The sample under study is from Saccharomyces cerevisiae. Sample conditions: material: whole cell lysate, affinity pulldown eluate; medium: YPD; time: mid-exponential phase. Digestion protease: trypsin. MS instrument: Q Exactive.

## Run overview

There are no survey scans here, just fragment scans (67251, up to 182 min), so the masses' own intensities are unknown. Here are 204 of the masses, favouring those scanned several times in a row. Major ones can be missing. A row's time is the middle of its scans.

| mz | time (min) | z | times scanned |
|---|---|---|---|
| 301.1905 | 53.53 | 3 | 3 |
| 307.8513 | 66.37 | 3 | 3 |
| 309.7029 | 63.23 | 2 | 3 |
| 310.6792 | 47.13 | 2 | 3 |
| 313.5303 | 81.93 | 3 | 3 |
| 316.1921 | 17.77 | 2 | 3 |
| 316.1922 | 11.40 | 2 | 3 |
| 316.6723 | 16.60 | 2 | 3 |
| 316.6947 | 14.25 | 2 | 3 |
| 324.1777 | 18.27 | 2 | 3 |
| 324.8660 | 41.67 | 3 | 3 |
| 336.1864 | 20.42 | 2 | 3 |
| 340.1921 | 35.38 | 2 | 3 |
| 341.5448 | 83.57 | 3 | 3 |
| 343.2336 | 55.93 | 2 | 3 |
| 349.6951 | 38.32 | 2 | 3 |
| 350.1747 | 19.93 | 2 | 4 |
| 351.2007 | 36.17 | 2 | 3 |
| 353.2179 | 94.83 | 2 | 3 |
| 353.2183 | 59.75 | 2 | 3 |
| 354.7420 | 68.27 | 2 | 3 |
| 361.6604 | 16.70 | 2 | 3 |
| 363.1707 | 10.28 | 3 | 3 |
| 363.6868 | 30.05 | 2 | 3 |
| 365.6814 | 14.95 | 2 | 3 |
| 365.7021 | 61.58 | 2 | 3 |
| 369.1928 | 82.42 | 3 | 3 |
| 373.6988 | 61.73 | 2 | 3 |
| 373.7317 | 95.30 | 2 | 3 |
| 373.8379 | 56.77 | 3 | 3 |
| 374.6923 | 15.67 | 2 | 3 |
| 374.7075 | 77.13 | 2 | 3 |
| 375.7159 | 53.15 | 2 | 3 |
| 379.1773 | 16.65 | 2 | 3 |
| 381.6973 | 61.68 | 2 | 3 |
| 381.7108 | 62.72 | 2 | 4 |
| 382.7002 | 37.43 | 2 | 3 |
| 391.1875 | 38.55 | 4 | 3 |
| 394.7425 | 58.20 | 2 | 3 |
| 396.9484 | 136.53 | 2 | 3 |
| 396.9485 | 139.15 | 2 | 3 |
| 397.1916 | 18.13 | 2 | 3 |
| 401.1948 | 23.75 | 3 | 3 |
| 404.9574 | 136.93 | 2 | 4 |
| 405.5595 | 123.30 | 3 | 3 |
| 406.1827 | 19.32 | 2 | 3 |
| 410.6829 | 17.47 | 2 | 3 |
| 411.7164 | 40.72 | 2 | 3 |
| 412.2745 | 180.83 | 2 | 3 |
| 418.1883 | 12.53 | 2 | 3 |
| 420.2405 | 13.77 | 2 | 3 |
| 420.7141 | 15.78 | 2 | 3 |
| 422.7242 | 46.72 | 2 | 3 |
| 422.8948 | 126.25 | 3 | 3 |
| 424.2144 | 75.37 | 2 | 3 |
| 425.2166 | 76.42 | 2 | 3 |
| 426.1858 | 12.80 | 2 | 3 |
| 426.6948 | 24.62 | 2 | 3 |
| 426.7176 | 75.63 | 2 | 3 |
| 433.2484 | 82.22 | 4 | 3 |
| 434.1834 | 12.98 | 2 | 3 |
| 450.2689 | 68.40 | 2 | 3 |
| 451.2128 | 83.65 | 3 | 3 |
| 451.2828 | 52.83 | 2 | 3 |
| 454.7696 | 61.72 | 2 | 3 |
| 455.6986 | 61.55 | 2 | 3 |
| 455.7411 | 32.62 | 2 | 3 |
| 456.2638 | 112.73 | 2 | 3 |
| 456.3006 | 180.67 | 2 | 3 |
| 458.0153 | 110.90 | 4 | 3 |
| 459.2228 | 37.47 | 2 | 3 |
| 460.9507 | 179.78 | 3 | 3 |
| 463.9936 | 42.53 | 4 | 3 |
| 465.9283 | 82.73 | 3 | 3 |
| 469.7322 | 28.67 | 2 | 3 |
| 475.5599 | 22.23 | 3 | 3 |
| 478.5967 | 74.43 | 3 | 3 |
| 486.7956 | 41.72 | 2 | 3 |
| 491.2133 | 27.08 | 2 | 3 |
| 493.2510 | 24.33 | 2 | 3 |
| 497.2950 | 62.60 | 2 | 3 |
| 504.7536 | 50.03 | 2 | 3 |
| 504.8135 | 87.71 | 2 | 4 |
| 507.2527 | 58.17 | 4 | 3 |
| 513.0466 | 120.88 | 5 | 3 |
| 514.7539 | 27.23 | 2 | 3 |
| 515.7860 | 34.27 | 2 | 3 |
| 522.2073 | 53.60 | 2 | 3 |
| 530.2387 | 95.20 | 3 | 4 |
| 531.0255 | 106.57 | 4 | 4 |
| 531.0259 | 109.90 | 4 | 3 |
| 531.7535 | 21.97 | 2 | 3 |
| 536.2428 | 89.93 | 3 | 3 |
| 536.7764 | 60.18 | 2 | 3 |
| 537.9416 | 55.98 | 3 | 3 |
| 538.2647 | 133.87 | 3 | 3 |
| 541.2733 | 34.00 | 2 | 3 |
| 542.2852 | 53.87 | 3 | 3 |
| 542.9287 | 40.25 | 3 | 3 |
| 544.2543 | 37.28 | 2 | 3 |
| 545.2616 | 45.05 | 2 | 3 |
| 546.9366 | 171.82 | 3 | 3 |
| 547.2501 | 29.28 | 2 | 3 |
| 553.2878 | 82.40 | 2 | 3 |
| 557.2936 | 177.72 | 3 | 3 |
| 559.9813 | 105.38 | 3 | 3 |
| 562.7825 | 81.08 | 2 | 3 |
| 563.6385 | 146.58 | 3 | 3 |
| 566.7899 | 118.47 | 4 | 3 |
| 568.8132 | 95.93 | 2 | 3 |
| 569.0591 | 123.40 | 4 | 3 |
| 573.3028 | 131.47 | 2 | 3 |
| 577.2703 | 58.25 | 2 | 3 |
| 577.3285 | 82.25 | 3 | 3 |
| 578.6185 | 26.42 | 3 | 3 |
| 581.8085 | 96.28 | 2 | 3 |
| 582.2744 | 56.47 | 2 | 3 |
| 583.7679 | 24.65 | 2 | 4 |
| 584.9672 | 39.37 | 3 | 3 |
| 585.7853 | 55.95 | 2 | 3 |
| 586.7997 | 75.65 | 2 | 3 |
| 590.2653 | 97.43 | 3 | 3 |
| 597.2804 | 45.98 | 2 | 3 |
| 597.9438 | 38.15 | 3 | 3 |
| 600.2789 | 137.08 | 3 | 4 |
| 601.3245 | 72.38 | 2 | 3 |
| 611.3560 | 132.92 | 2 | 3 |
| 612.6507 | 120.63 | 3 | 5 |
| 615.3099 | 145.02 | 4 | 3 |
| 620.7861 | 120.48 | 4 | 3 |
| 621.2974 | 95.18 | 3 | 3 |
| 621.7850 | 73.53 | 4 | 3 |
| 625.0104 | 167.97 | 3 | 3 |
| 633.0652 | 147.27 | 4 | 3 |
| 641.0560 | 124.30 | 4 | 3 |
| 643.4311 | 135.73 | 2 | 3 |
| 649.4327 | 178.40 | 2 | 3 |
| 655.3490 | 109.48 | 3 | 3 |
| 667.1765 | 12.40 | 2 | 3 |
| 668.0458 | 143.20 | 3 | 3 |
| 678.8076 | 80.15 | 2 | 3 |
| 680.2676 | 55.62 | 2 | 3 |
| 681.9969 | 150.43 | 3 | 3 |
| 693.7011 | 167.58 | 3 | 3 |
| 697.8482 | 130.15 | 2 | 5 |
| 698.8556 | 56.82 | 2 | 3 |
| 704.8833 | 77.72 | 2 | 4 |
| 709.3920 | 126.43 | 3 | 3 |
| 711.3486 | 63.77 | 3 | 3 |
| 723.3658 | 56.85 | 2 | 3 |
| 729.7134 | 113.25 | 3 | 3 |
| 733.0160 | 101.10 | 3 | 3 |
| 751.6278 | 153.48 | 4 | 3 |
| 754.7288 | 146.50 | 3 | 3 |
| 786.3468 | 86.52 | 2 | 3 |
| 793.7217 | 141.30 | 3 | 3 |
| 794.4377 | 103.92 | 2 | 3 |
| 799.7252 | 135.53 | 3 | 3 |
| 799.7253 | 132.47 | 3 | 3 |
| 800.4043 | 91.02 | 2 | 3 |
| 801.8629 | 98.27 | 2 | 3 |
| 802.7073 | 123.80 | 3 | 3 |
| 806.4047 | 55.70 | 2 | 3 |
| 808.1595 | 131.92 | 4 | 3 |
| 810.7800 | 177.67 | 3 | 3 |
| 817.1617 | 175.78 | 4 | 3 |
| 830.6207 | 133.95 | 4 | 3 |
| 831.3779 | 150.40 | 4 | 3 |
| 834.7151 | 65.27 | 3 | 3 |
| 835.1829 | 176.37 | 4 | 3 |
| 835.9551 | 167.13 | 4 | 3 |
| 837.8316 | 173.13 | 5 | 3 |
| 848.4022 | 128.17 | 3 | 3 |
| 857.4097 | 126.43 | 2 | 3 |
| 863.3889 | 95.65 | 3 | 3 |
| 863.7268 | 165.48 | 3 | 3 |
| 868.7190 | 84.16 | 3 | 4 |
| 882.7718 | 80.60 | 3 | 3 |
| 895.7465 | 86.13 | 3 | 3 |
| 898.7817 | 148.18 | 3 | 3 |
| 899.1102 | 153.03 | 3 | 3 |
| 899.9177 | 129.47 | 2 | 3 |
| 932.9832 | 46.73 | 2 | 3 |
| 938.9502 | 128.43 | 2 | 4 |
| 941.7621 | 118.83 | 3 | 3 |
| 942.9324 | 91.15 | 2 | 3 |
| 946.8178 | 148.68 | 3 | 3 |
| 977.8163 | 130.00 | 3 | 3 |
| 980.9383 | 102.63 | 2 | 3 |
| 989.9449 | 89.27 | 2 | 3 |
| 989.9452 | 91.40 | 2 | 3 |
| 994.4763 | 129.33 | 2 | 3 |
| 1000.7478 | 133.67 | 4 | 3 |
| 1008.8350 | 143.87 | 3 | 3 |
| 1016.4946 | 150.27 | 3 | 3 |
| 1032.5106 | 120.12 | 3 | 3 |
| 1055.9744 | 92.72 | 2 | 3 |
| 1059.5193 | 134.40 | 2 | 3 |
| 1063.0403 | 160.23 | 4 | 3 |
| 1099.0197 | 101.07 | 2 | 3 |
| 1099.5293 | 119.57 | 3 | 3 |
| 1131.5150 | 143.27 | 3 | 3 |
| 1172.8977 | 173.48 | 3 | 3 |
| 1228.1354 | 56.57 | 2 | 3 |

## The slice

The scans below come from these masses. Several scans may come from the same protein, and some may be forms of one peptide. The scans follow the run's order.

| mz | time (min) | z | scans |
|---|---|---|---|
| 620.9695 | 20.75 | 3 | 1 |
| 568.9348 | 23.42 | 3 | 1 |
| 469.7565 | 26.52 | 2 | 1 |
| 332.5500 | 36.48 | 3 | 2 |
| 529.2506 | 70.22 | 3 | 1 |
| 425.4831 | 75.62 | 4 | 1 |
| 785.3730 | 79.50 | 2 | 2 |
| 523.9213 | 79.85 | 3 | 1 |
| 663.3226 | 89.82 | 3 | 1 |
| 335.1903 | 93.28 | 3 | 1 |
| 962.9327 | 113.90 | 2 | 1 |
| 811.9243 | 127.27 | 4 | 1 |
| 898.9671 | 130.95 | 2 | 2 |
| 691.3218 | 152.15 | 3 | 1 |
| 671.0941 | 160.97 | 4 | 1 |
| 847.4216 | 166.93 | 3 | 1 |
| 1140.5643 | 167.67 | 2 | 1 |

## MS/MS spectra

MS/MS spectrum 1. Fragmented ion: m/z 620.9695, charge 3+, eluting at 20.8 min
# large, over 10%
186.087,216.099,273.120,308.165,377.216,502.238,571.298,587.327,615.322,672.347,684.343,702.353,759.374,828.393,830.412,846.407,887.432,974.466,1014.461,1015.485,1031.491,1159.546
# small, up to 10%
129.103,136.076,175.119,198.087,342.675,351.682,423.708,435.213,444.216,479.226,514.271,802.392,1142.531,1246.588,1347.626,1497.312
Identified fragments: 175.119: y_1, 377.216: y_3, 514.271: y_4, 571.298: y_5, 672.347: y_6, 759.374: y_7, 846.407: y_8, 423.708: y_8^2, 974.466: y_9, 1031.491: y_10, 1159.546: y_11, 1246.588: y_12, 502.238: b_5, 615.322: b_6, 308.165: b_6^2, 702.353: b_7, 351.682: b_7^2, 830.412: b_8, 887.432: b_9, 444.216: b_9^2, 1015.485: b_10, 1347.626: b_14, 828.393: y_8-H2O, 479.226: y_9-NH3^2, 1014.461: y_10-NH3, 1142.531: y_11-NH3, 186.087: b_4-NH3^2, 684.343: b_7-H2O, 342.675: b_7-H2O^2, 435.213: b_9-H2O^2, 587.327: a_6, 198.087: int(SQ-H2O), 216.099: int(SQ), 273.120: int(SQG)
Assignment: RSGSNISQGQSSTGHTTR, high, 99%

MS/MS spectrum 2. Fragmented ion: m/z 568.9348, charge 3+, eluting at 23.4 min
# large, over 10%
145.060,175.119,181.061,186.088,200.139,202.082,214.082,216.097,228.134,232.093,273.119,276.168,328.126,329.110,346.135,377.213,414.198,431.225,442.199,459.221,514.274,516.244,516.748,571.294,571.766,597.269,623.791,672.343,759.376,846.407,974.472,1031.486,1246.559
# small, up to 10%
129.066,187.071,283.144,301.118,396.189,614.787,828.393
Compared with scan 1, the neutral mass is about 156.10 Da lighter. Shared peaks include that scan's y_3, y_4, y_5, y_6, y_7, y_8, y_9 and y_10. Shifted by that mass: that scan's b_5 to 346.135 (b_4 here), b_6 to 459.221 (b_5 here).
Identified fragments: 175.119: y_1, 276.168: y_2, 377.213: y_3, 514.274: y_4, 571.294: y_5, 672.343: y_6, 759.376: y_7, 846.407: y_8, 974.472: y_9, 1031.486: y_10, 516.244: y_10^2, 623.791: y_12^2, 145.060: b_2, 232.093: b_3, 346.135: b_4, 459.221: b_5, 828.393: y_8-H2O, 571.766: y_11-NH3^2, 614.787: y_12-H2O^2, 214.082: b_3-H2O, 328.126: b_4-H2O, 329.110: b_4-NH3, 442.199: b_5-NH3, 431.225: a_5, 186.088: int(QG), 200.139: int(NI-CO), 202.082: int(SN), 216.097: int(SQ), 228.134: int(NI), 273.119: int(SQG)
Assignment: SGSNISQGQSSTGHTTR, high, 99%

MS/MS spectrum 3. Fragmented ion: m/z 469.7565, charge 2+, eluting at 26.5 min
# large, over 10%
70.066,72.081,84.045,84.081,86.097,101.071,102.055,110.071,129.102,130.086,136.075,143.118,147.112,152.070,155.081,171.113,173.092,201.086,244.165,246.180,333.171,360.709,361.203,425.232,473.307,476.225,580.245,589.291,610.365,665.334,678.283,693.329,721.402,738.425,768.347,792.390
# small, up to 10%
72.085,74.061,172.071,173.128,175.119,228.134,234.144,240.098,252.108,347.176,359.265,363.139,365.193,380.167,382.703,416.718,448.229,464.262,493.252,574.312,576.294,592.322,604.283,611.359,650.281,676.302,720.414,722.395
Identified fragments: 147.112: y_1, 246.180: y_2, 359.265: y_3, 473.307: y_4, 610.365: y_5, 738.425: y_6, 201.086: b_2, 580.245: b_5, 693.329: b_6, 792.390: b_7, 129.102: y_1-H2O, 130.086: y_1-NH3, 721.402: y_6-NH3, 361.203: y_6-NH3^2, 425.232: y_7-H2O^2, 676.302: b_6-NH3, 173.092: a_2, 665.334: a_6, 228.134: int(NL), 252.108: int(HN), 365.193: int(HNL), 380.167: int(QHN), 464.262: int(HNLV), 493.252: int(QHNL), 72.081: imm(V), 84.045: imm(E-H2O), 84.081: imm(K-NH3), 86.097: imm(L/I), 101.071: imm(Q), 102.055: imm(E), 110.071: imm(H)
Assignment: AEQHNLVK, high, 99%

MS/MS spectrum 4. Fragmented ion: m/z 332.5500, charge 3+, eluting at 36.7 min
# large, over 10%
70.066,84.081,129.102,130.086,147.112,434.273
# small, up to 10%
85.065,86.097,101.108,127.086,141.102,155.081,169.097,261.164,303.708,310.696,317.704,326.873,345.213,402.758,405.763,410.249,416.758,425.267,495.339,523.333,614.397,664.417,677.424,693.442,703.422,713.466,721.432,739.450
Identified fragments: 147.112: y_1, 345.213: y_3, 614.397: y_5, 713.466: y_6, 405.763: y_7^2, 434.273: y_8^2, 425.267: b_8^2, 129.102: y_1-H2O, 130.086: y_1-NH3, 169.097: b_2-NH3, 261.164: b_5-NH3^2, 317.704: b_6-NH3^2, 416.758: b_8-NH3^2, 101.108: a_1, 326.873: prec-NH3^3, 410.249: int(GPVR), 664.417: int(PVRLPT), 70.066: imm(P), 84.081: imm(K-NH3), 86.097: imm(L/I)
Assignment: KGPVRLPTK, high, 99%

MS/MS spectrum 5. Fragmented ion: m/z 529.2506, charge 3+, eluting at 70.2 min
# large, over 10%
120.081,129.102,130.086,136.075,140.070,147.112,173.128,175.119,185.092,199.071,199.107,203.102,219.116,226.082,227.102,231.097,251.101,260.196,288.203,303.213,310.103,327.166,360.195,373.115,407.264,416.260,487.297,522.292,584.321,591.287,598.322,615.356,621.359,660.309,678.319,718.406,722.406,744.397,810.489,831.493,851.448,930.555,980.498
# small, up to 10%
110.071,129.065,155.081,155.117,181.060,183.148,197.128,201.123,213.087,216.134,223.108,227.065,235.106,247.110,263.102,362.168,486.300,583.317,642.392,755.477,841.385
Identified fragments: 147.112: y_1, 260.196: y_2, 407.264: y_3, 522.292: y_4, 621.359: y_5, 722.406: y_6, 851.448: y_7, 980.498: y_8, 129.102: y_1-H2O, 130.086: y_1-NH3, 226.082: b_2-H2O, 227.065: b_2-NH3, 373.115: b_3-H2O, 362.168: int(VDF), 120.081: imm(F)
Assignment: ENM[Oxidation]SKEETVDFIK, high, 99%

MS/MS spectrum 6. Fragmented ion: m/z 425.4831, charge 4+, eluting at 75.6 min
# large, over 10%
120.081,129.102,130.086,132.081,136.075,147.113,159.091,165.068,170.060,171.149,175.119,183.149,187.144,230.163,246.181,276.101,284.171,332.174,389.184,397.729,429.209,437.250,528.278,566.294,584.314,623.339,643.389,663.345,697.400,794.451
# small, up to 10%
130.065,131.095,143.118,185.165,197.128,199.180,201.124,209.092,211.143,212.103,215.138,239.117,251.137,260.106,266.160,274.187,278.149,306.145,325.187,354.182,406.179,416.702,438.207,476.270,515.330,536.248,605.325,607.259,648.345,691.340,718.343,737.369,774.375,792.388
Identified fragments: 147.113: y_1, 284.171: y_2, 584.314: y_6, 697.400: y_7, 794.451: y_8, 397.729: y_8^2, 429.209: b_4, 528.278: b_5, 691.340: b_6, 792.388: b_7, 129.102: y_1-H2O, 130.086: y_1-NH3, 266.160: y_2-H2O, 774.375: b_7-H2O, 663.345: a_6, 325.187: int(PLGG), 136.075: imm(Y)
Assignment: NKGEVYTIPLGGSVHK, high, 99%

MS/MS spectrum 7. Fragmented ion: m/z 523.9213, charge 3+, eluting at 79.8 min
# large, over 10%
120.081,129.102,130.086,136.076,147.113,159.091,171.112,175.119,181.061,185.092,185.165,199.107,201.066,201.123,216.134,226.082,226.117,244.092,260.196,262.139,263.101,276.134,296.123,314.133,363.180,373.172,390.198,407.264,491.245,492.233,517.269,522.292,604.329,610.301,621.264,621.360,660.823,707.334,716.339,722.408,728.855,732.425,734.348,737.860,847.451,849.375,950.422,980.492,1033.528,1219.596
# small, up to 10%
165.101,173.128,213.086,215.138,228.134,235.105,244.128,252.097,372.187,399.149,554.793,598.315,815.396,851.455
Relative to scan 5, the neutral mass is about 15.99 Da lighter. The peaks in common include scan 5's y_1, y_2, y_3, y_4, y_5, y_6, y_7 and y_8.
Identified fragments: 147.113: y_1, 260.196: y_2, 407.264: y_3, 522.292: y_4, 621.360: y_5, 722.408: y_6, 851.455: y_7, 980.492: y_8, 554.793: y_9^2, 598.315: y_10^2, 244.092: b_2, 129.102: y_1-H2O, 130.086: y_1-NH3, 604.329: y_5-NH3, 226.082: b_2-H2O, 120.081: imm(F)
Assignment: ENMSKEETVDFIK, high, 99%

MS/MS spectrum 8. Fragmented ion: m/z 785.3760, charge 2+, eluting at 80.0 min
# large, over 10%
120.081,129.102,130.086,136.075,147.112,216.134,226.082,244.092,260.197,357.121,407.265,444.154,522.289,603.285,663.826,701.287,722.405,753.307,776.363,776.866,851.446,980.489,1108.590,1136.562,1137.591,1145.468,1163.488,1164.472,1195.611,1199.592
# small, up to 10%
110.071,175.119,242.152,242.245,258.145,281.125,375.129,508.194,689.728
The same neutral mass as scan 7, at another charge and at about the same time. The peaks in common include that scan's b_2, y_1, y_2, y_3, y_4, y_6, y_7 and y_8.
Identified fragments: 147.112: y_1, 260.197: y_2, 407.265: y_3, 522.289: y_4, 722.405: y_6, 851.446: y_7, 980.489: y_8, 1108.590: y_9, 1195.611: y_10, 663.826: y_11^2, 244.092: b_2, 375.129: b_3, 1163.488: b_10, 129.102: y_1-H2O, 130.086: y_1-NH3, 226.082: b_2-H2O, 357.121: b_3-H2O, 444.154: b_4-H2O, 701.287: b_6-H2O, 1145.468: b_10-H2O, 776.363: prec-H2O^2, 776.866: prec-NH3^2, 216.134: int(SK), 258.145: int(KE), 120.081: imm(F)
Assignment: ENMSKEETVDFIK, high, 99%

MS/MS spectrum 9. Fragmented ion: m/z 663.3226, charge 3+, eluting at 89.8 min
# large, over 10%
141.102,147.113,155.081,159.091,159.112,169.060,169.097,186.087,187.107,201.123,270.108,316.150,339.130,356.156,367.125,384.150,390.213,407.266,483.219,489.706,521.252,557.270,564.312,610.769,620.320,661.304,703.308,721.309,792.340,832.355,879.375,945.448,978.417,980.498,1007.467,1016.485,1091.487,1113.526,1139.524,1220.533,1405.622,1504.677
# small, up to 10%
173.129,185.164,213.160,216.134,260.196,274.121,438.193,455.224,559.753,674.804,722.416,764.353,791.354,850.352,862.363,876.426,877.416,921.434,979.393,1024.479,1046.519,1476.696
Identified fragments: 147.113: y_1, 260.196: y_2, 407.266: y_3, 722.416: y_6, 980.498: y_8, 661.304: b_5, 792.340: b_6, 879.375: b_7, 1007.467: b_8, 862.363: b_7-NH3, 559.753: b_9-H2O^2, 674.804: b_11-H2O^2, 764.353: a_6
Assignment: NFRENMSKEETVDFIK as its M+1 isotope, high, 99%

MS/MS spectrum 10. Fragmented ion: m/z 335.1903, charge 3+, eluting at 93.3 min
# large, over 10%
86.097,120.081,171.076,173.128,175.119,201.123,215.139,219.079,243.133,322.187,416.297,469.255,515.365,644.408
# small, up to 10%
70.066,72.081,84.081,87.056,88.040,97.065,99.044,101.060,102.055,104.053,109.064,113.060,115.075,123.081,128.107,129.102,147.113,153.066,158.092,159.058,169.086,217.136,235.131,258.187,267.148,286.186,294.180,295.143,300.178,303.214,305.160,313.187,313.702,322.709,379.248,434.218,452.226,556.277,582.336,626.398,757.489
Identified fragments: 175.119: y_1, 303.214: y_2, 416.297: y_3, 515.365: y_4, 258.187: y_4^2, 644.408: y_5, 322.709: y_5^2, 757.489: y_6, 379.248: y_6^2, 158.092: y_1-NH3, 286.186: y_2-NH3, 626.398: y_5-H2O, 313.702: y_5-H2O^2, 88.040: a_1, 219.079: a_2, 72.081: imm(V), 84.081: imm(K-NH3), 86.097: imm(L/I), 102.055: imm(E), 104.053: imm(M)
Assignment: DMLEVLKR, high, 99%

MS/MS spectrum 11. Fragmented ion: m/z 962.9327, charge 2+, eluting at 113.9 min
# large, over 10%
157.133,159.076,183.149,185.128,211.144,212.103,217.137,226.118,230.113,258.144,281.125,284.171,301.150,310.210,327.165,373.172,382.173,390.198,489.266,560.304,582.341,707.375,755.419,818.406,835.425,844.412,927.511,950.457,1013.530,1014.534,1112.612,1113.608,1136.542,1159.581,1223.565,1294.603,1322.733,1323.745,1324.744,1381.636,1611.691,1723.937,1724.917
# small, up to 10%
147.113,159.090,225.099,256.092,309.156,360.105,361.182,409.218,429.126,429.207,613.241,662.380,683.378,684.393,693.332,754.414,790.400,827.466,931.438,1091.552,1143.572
Identified fragments: 147.113: y_1, 390.198: y_3, 489.266: y_4, 560.304: y_5, 707.375: y_6, 835.425: y_7, 950.457: y_8, 1136.542: y_9, 1223.565: y_10, 1294.603: y_11, 1381.636: y_12, 1611.691: y_14, 185.128: b_2, 258.144: y_2-H2O, 373.172: y_3-NH3, 818.406: y_7-NH3, 613.241: b_6-H2O, 157.133: a_2, 159.076: int(SA), 360.105: int(EDD), 159.090: imm(W)
Assignment: ALEDDSASWDQFAVNEK, high, 99%

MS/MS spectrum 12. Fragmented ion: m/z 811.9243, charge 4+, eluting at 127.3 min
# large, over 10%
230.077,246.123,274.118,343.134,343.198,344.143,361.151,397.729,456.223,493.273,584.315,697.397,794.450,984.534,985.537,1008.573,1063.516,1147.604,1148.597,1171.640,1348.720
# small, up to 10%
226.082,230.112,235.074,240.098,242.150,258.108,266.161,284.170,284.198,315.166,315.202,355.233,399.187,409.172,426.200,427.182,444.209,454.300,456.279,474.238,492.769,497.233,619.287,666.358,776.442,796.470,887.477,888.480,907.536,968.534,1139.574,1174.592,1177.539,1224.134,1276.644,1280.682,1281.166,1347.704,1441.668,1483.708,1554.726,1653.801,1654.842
Against scan 6, this peptide measures about 1545.76 Da heavier. Shared peaks include that scan's y_2, y_6, y_7, y_8 and y_8^2.
Identified fragments: 284.170: y_2, 584.315: y_6, 697.397: y_7, 794.450: y_8, 397.729: y_8^2, 907.536: y_9, 1008.573: y_10, 1171.640: y_11, 1174.592: y_22^2, 1224.134: y_23^2, 1280.682: y_24^2, 230.077: b_2, 444.209: b_4, 968.534: b_10, 266.161: y_2-H2O, 776.442: y_8-H2O, 426.200: b_4-H2O, 427.182: b_4-NH3, 497.233: b_5-H2O, 315.166: a_3, 230.112: int(TAG), 242.150: int(AGI), 284.198: int(GII), 343.198: int(LTAG), 355.233: int(AGII)
Assignment: DNLTAGIIVAGYDDKNKGEVYTIPLGGSVHK, fairly high, 90%

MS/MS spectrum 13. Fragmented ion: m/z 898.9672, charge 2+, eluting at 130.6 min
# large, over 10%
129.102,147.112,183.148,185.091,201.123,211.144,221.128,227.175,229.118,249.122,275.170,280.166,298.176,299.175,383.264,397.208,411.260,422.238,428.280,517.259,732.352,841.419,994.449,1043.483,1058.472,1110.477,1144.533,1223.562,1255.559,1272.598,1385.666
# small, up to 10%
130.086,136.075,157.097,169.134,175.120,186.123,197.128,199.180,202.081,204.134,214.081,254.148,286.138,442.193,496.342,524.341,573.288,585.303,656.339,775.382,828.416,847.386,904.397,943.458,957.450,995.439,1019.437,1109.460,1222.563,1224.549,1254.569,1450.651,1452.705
Identified fragments: nothing assigned
Assignment: none found

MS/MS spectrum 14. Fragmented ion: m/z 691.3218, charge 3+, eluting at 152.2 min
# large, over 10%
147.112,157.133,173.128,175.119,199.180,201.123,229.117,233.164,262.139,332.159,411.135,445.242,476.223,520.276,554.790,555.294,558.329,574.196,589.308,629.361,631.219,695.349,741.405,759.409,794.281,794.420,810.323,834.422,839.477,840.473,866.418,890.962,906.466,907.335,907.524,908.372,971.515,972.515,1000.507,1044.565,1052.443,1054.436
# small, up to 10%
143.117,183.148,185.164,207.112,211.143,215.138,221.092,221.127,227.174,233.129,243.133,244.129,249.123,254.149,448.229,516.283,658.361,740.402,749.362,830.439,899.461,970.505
Identified fragments: 147.112: y_1, 262.139: y_2, 411.135: y_3, 574.196: y_4, 631.219: y_5, 794.281: y_6, 1054.436: y_8, 211.143: b_2, 445.242: b_4, 558.329: b_5, 629.361: b_6, 830.439: b_9, 244.129: y_2-H2O, 899.461: b_10-H2O, 1000.507: b_11-H2O, 183.148: a_2, 332.159: int(PYA), 516.283: int(PYAIA)
Assignment: LPYAIAGSGSTFIYGYC[Methylthio]DK, high, 99%

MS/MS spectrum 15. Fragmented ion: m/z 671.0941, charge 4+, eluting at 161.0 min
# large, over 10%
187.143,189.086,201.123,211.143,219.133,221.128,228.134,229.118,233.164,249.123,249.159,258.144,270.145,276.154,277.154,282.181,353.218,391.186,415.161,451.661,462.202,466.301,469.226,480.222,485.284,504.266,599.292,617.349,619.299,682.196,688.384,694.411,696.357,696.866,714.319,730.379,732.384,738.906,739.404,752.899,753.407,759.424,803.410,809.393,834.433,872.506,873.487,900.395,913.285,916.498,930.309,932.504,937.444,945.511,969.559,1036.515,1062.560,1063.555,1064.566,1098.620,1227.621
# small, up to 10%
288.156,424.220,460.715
Identified fragments: 599.292: y_4, 714.319: y_5, 900.395: y_6, 730.379: b_6, 696.357: b_11^2, 752.899: b_12^2, 834.433: b_13^2, 696.866: b_11^2 isotope, 753.407: b_12^2 isotope
Assignment: FRPTIDRPFFNIYLWDYFNR as its M+1 isotope, fairly high, 90%

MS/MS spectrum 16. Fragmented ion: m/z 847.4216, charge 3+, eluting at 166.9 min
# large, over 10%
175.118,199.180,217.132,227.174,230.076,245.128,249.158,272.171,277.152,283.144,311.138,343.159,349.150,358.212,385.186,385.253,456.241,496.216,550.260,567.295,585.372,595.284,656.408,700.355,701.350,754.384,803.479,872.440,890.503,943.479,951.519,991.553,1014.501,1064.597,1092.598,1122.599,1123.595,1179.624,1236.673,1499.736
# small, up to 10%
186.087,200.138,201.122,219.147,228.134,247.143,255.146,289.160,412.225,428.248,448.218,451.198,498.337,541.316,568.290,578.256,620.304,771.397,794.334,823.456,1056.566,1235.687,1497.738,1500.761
Identified fragments: 175.118: y_1, 272.171: y_2, 385.253: y_3, 498.337: y_4, 585.372: y_5, 656.408: y_6, 803.479: y_7, 890.503: y_8, 991.553: y_9, 1092.598: y_10, 1179.624: y_11, 311.138: b_2, 496.216: b_4, 595.284: b_5, 255.146: y_2-NH3, 1014.501: y_18-NH3^2, 578.256: b_5-NH3, 283.144: a_2, 186.087: int(GQ), 199.180: int(LL-CO), 200.138: int(QV-CO), 201.122: int(SL), 217.132: int(PF-CO), 227.174: int(LL), 228.134: int(QV), 245.128: int(PF), 349.150: int(YGQ), 358.212: int(PFL), 448.218: int(YGQV), 620.304: int(PFLFD)
Assignment: FYGQVPFLFDM[Oxidation]STTSFASLLPR, high, 99%

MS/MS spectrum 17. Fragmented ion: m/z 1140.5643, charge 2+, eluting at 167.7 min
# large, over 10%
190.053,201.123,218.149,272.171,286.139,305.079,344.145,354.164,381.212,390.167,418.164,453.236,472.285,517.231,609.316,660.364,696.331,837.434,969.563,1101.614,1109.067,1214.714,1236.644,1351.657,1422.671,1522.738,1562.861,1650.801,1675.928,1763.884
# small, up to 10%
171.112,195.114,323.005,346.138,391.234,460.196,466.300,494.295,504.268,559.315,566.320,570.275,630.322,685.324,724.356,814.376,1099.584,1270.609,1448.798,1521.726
Identified fragments: 218.149: y_2, 381.212: y_3, 494.295: y_4, 609.316: y_5, 724.356: y_6, 837.434: y_7, 1099.584: y_9, 1236.644: y_10, 1351.657: y_11, 1422.671: y_12, 1650.801: y_14, 1763.884: y_15, 190.053: b_1, 305.079: b_2, 418.164: b_3, 517.231: b_4, 630.322: b_5, 201.123: y_2-NH3, 354.164: b_3-CH4SO, 453.236: b_4-CH4SO, 566.320: b_5-CH4SO, 390.167: a_3, 171.112: int(VA), 286.139: int(VAD), 344.145: int(LDD)
Assignment: [Acetyl]-M[Oxidation]DLVLEVADHYVLDDLYAK, high, 99%

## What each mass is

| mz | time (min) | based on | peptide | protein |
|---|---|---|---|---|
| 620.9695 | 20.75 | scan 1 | RSGSNISQGQSSTGHTTR | PBP1 |
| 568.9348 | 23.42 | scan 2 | SGSNISQGQSSTGHTTR | PBP1 |
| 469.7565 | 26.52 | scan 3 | AEQHNLVK | RPS20 |
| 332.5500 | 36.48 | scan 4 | KGPVRLPTK | RPS20 |
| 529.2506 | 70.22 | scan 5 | ENM[Oxidation]SKEETVDFIK | PRE3 |
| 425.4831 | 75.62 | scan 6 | NKGEVYTIPLGGSVHK | PRE3 |
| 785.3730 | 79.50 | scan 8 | ENMSKEETVDFIK | PRE3 |
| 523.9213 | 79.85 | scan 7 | ENMSKEETVDFIK | PRE3 |
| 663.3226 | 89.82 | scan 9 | NFRENMSKEETVDFIK as its M+1 isotope | PRE3 |
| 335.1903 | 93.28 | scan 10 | DMLEVLKR | PBP1 |
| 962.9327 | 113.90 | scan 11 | ALEDDSASWDQFAVNEK | PBP1 |
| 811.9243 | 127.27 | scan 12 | DNLTAGIIVAGYDDKNKGEVYTIPLGGSVHK | PRE3 |
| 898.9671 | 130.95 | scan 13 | unlabelled | - |
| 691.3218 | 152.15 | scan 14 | LPYAIAGSGSTFIYGYC[Methylthio]DK | PRE3 |
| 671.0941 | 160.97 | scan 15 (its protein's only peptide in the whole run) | FRPTIDRPFFNIYLWDYFNR as its M+1 isotope | ELO1 (rests on one peptide) |
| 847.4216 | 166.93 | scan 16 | FYGQVPFLFDM[Oxidation]STTSFASLLPR | ERG3 |
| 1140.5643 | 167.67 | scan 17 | [Acetyl]-M[Oxidation]DLVLEVADHYVLDDLYAK | ERG3 |

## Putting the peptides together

- Scans 1, 2, 10 and 11: 4 peptides of PAB1-binding protein 1 (PBP1, P53297). These scans cover residues 208-224, 403-410 and 450-467 of its 722 residues.
- Scans 3 and 4: 2 peptides of Small ribosomal subunit protein uS10 (RPS20, P38701). These scans cover residues 45-61 of its 121 residues.
- Scans 5, 6, 7, 8, 9, 12 and 14: 5 peptides of Proteasome subunit beta type-1 (PRE3, P38624). These scans cover residues 110-175 of its 215 residues.
- Scans 16 and 17: 2 peptides of Delta(7)-sterol 5(6)-desaturase ERG3 (ERG3, P32353). These scans cover residues 1-19 and 65-86 of its 365 residues.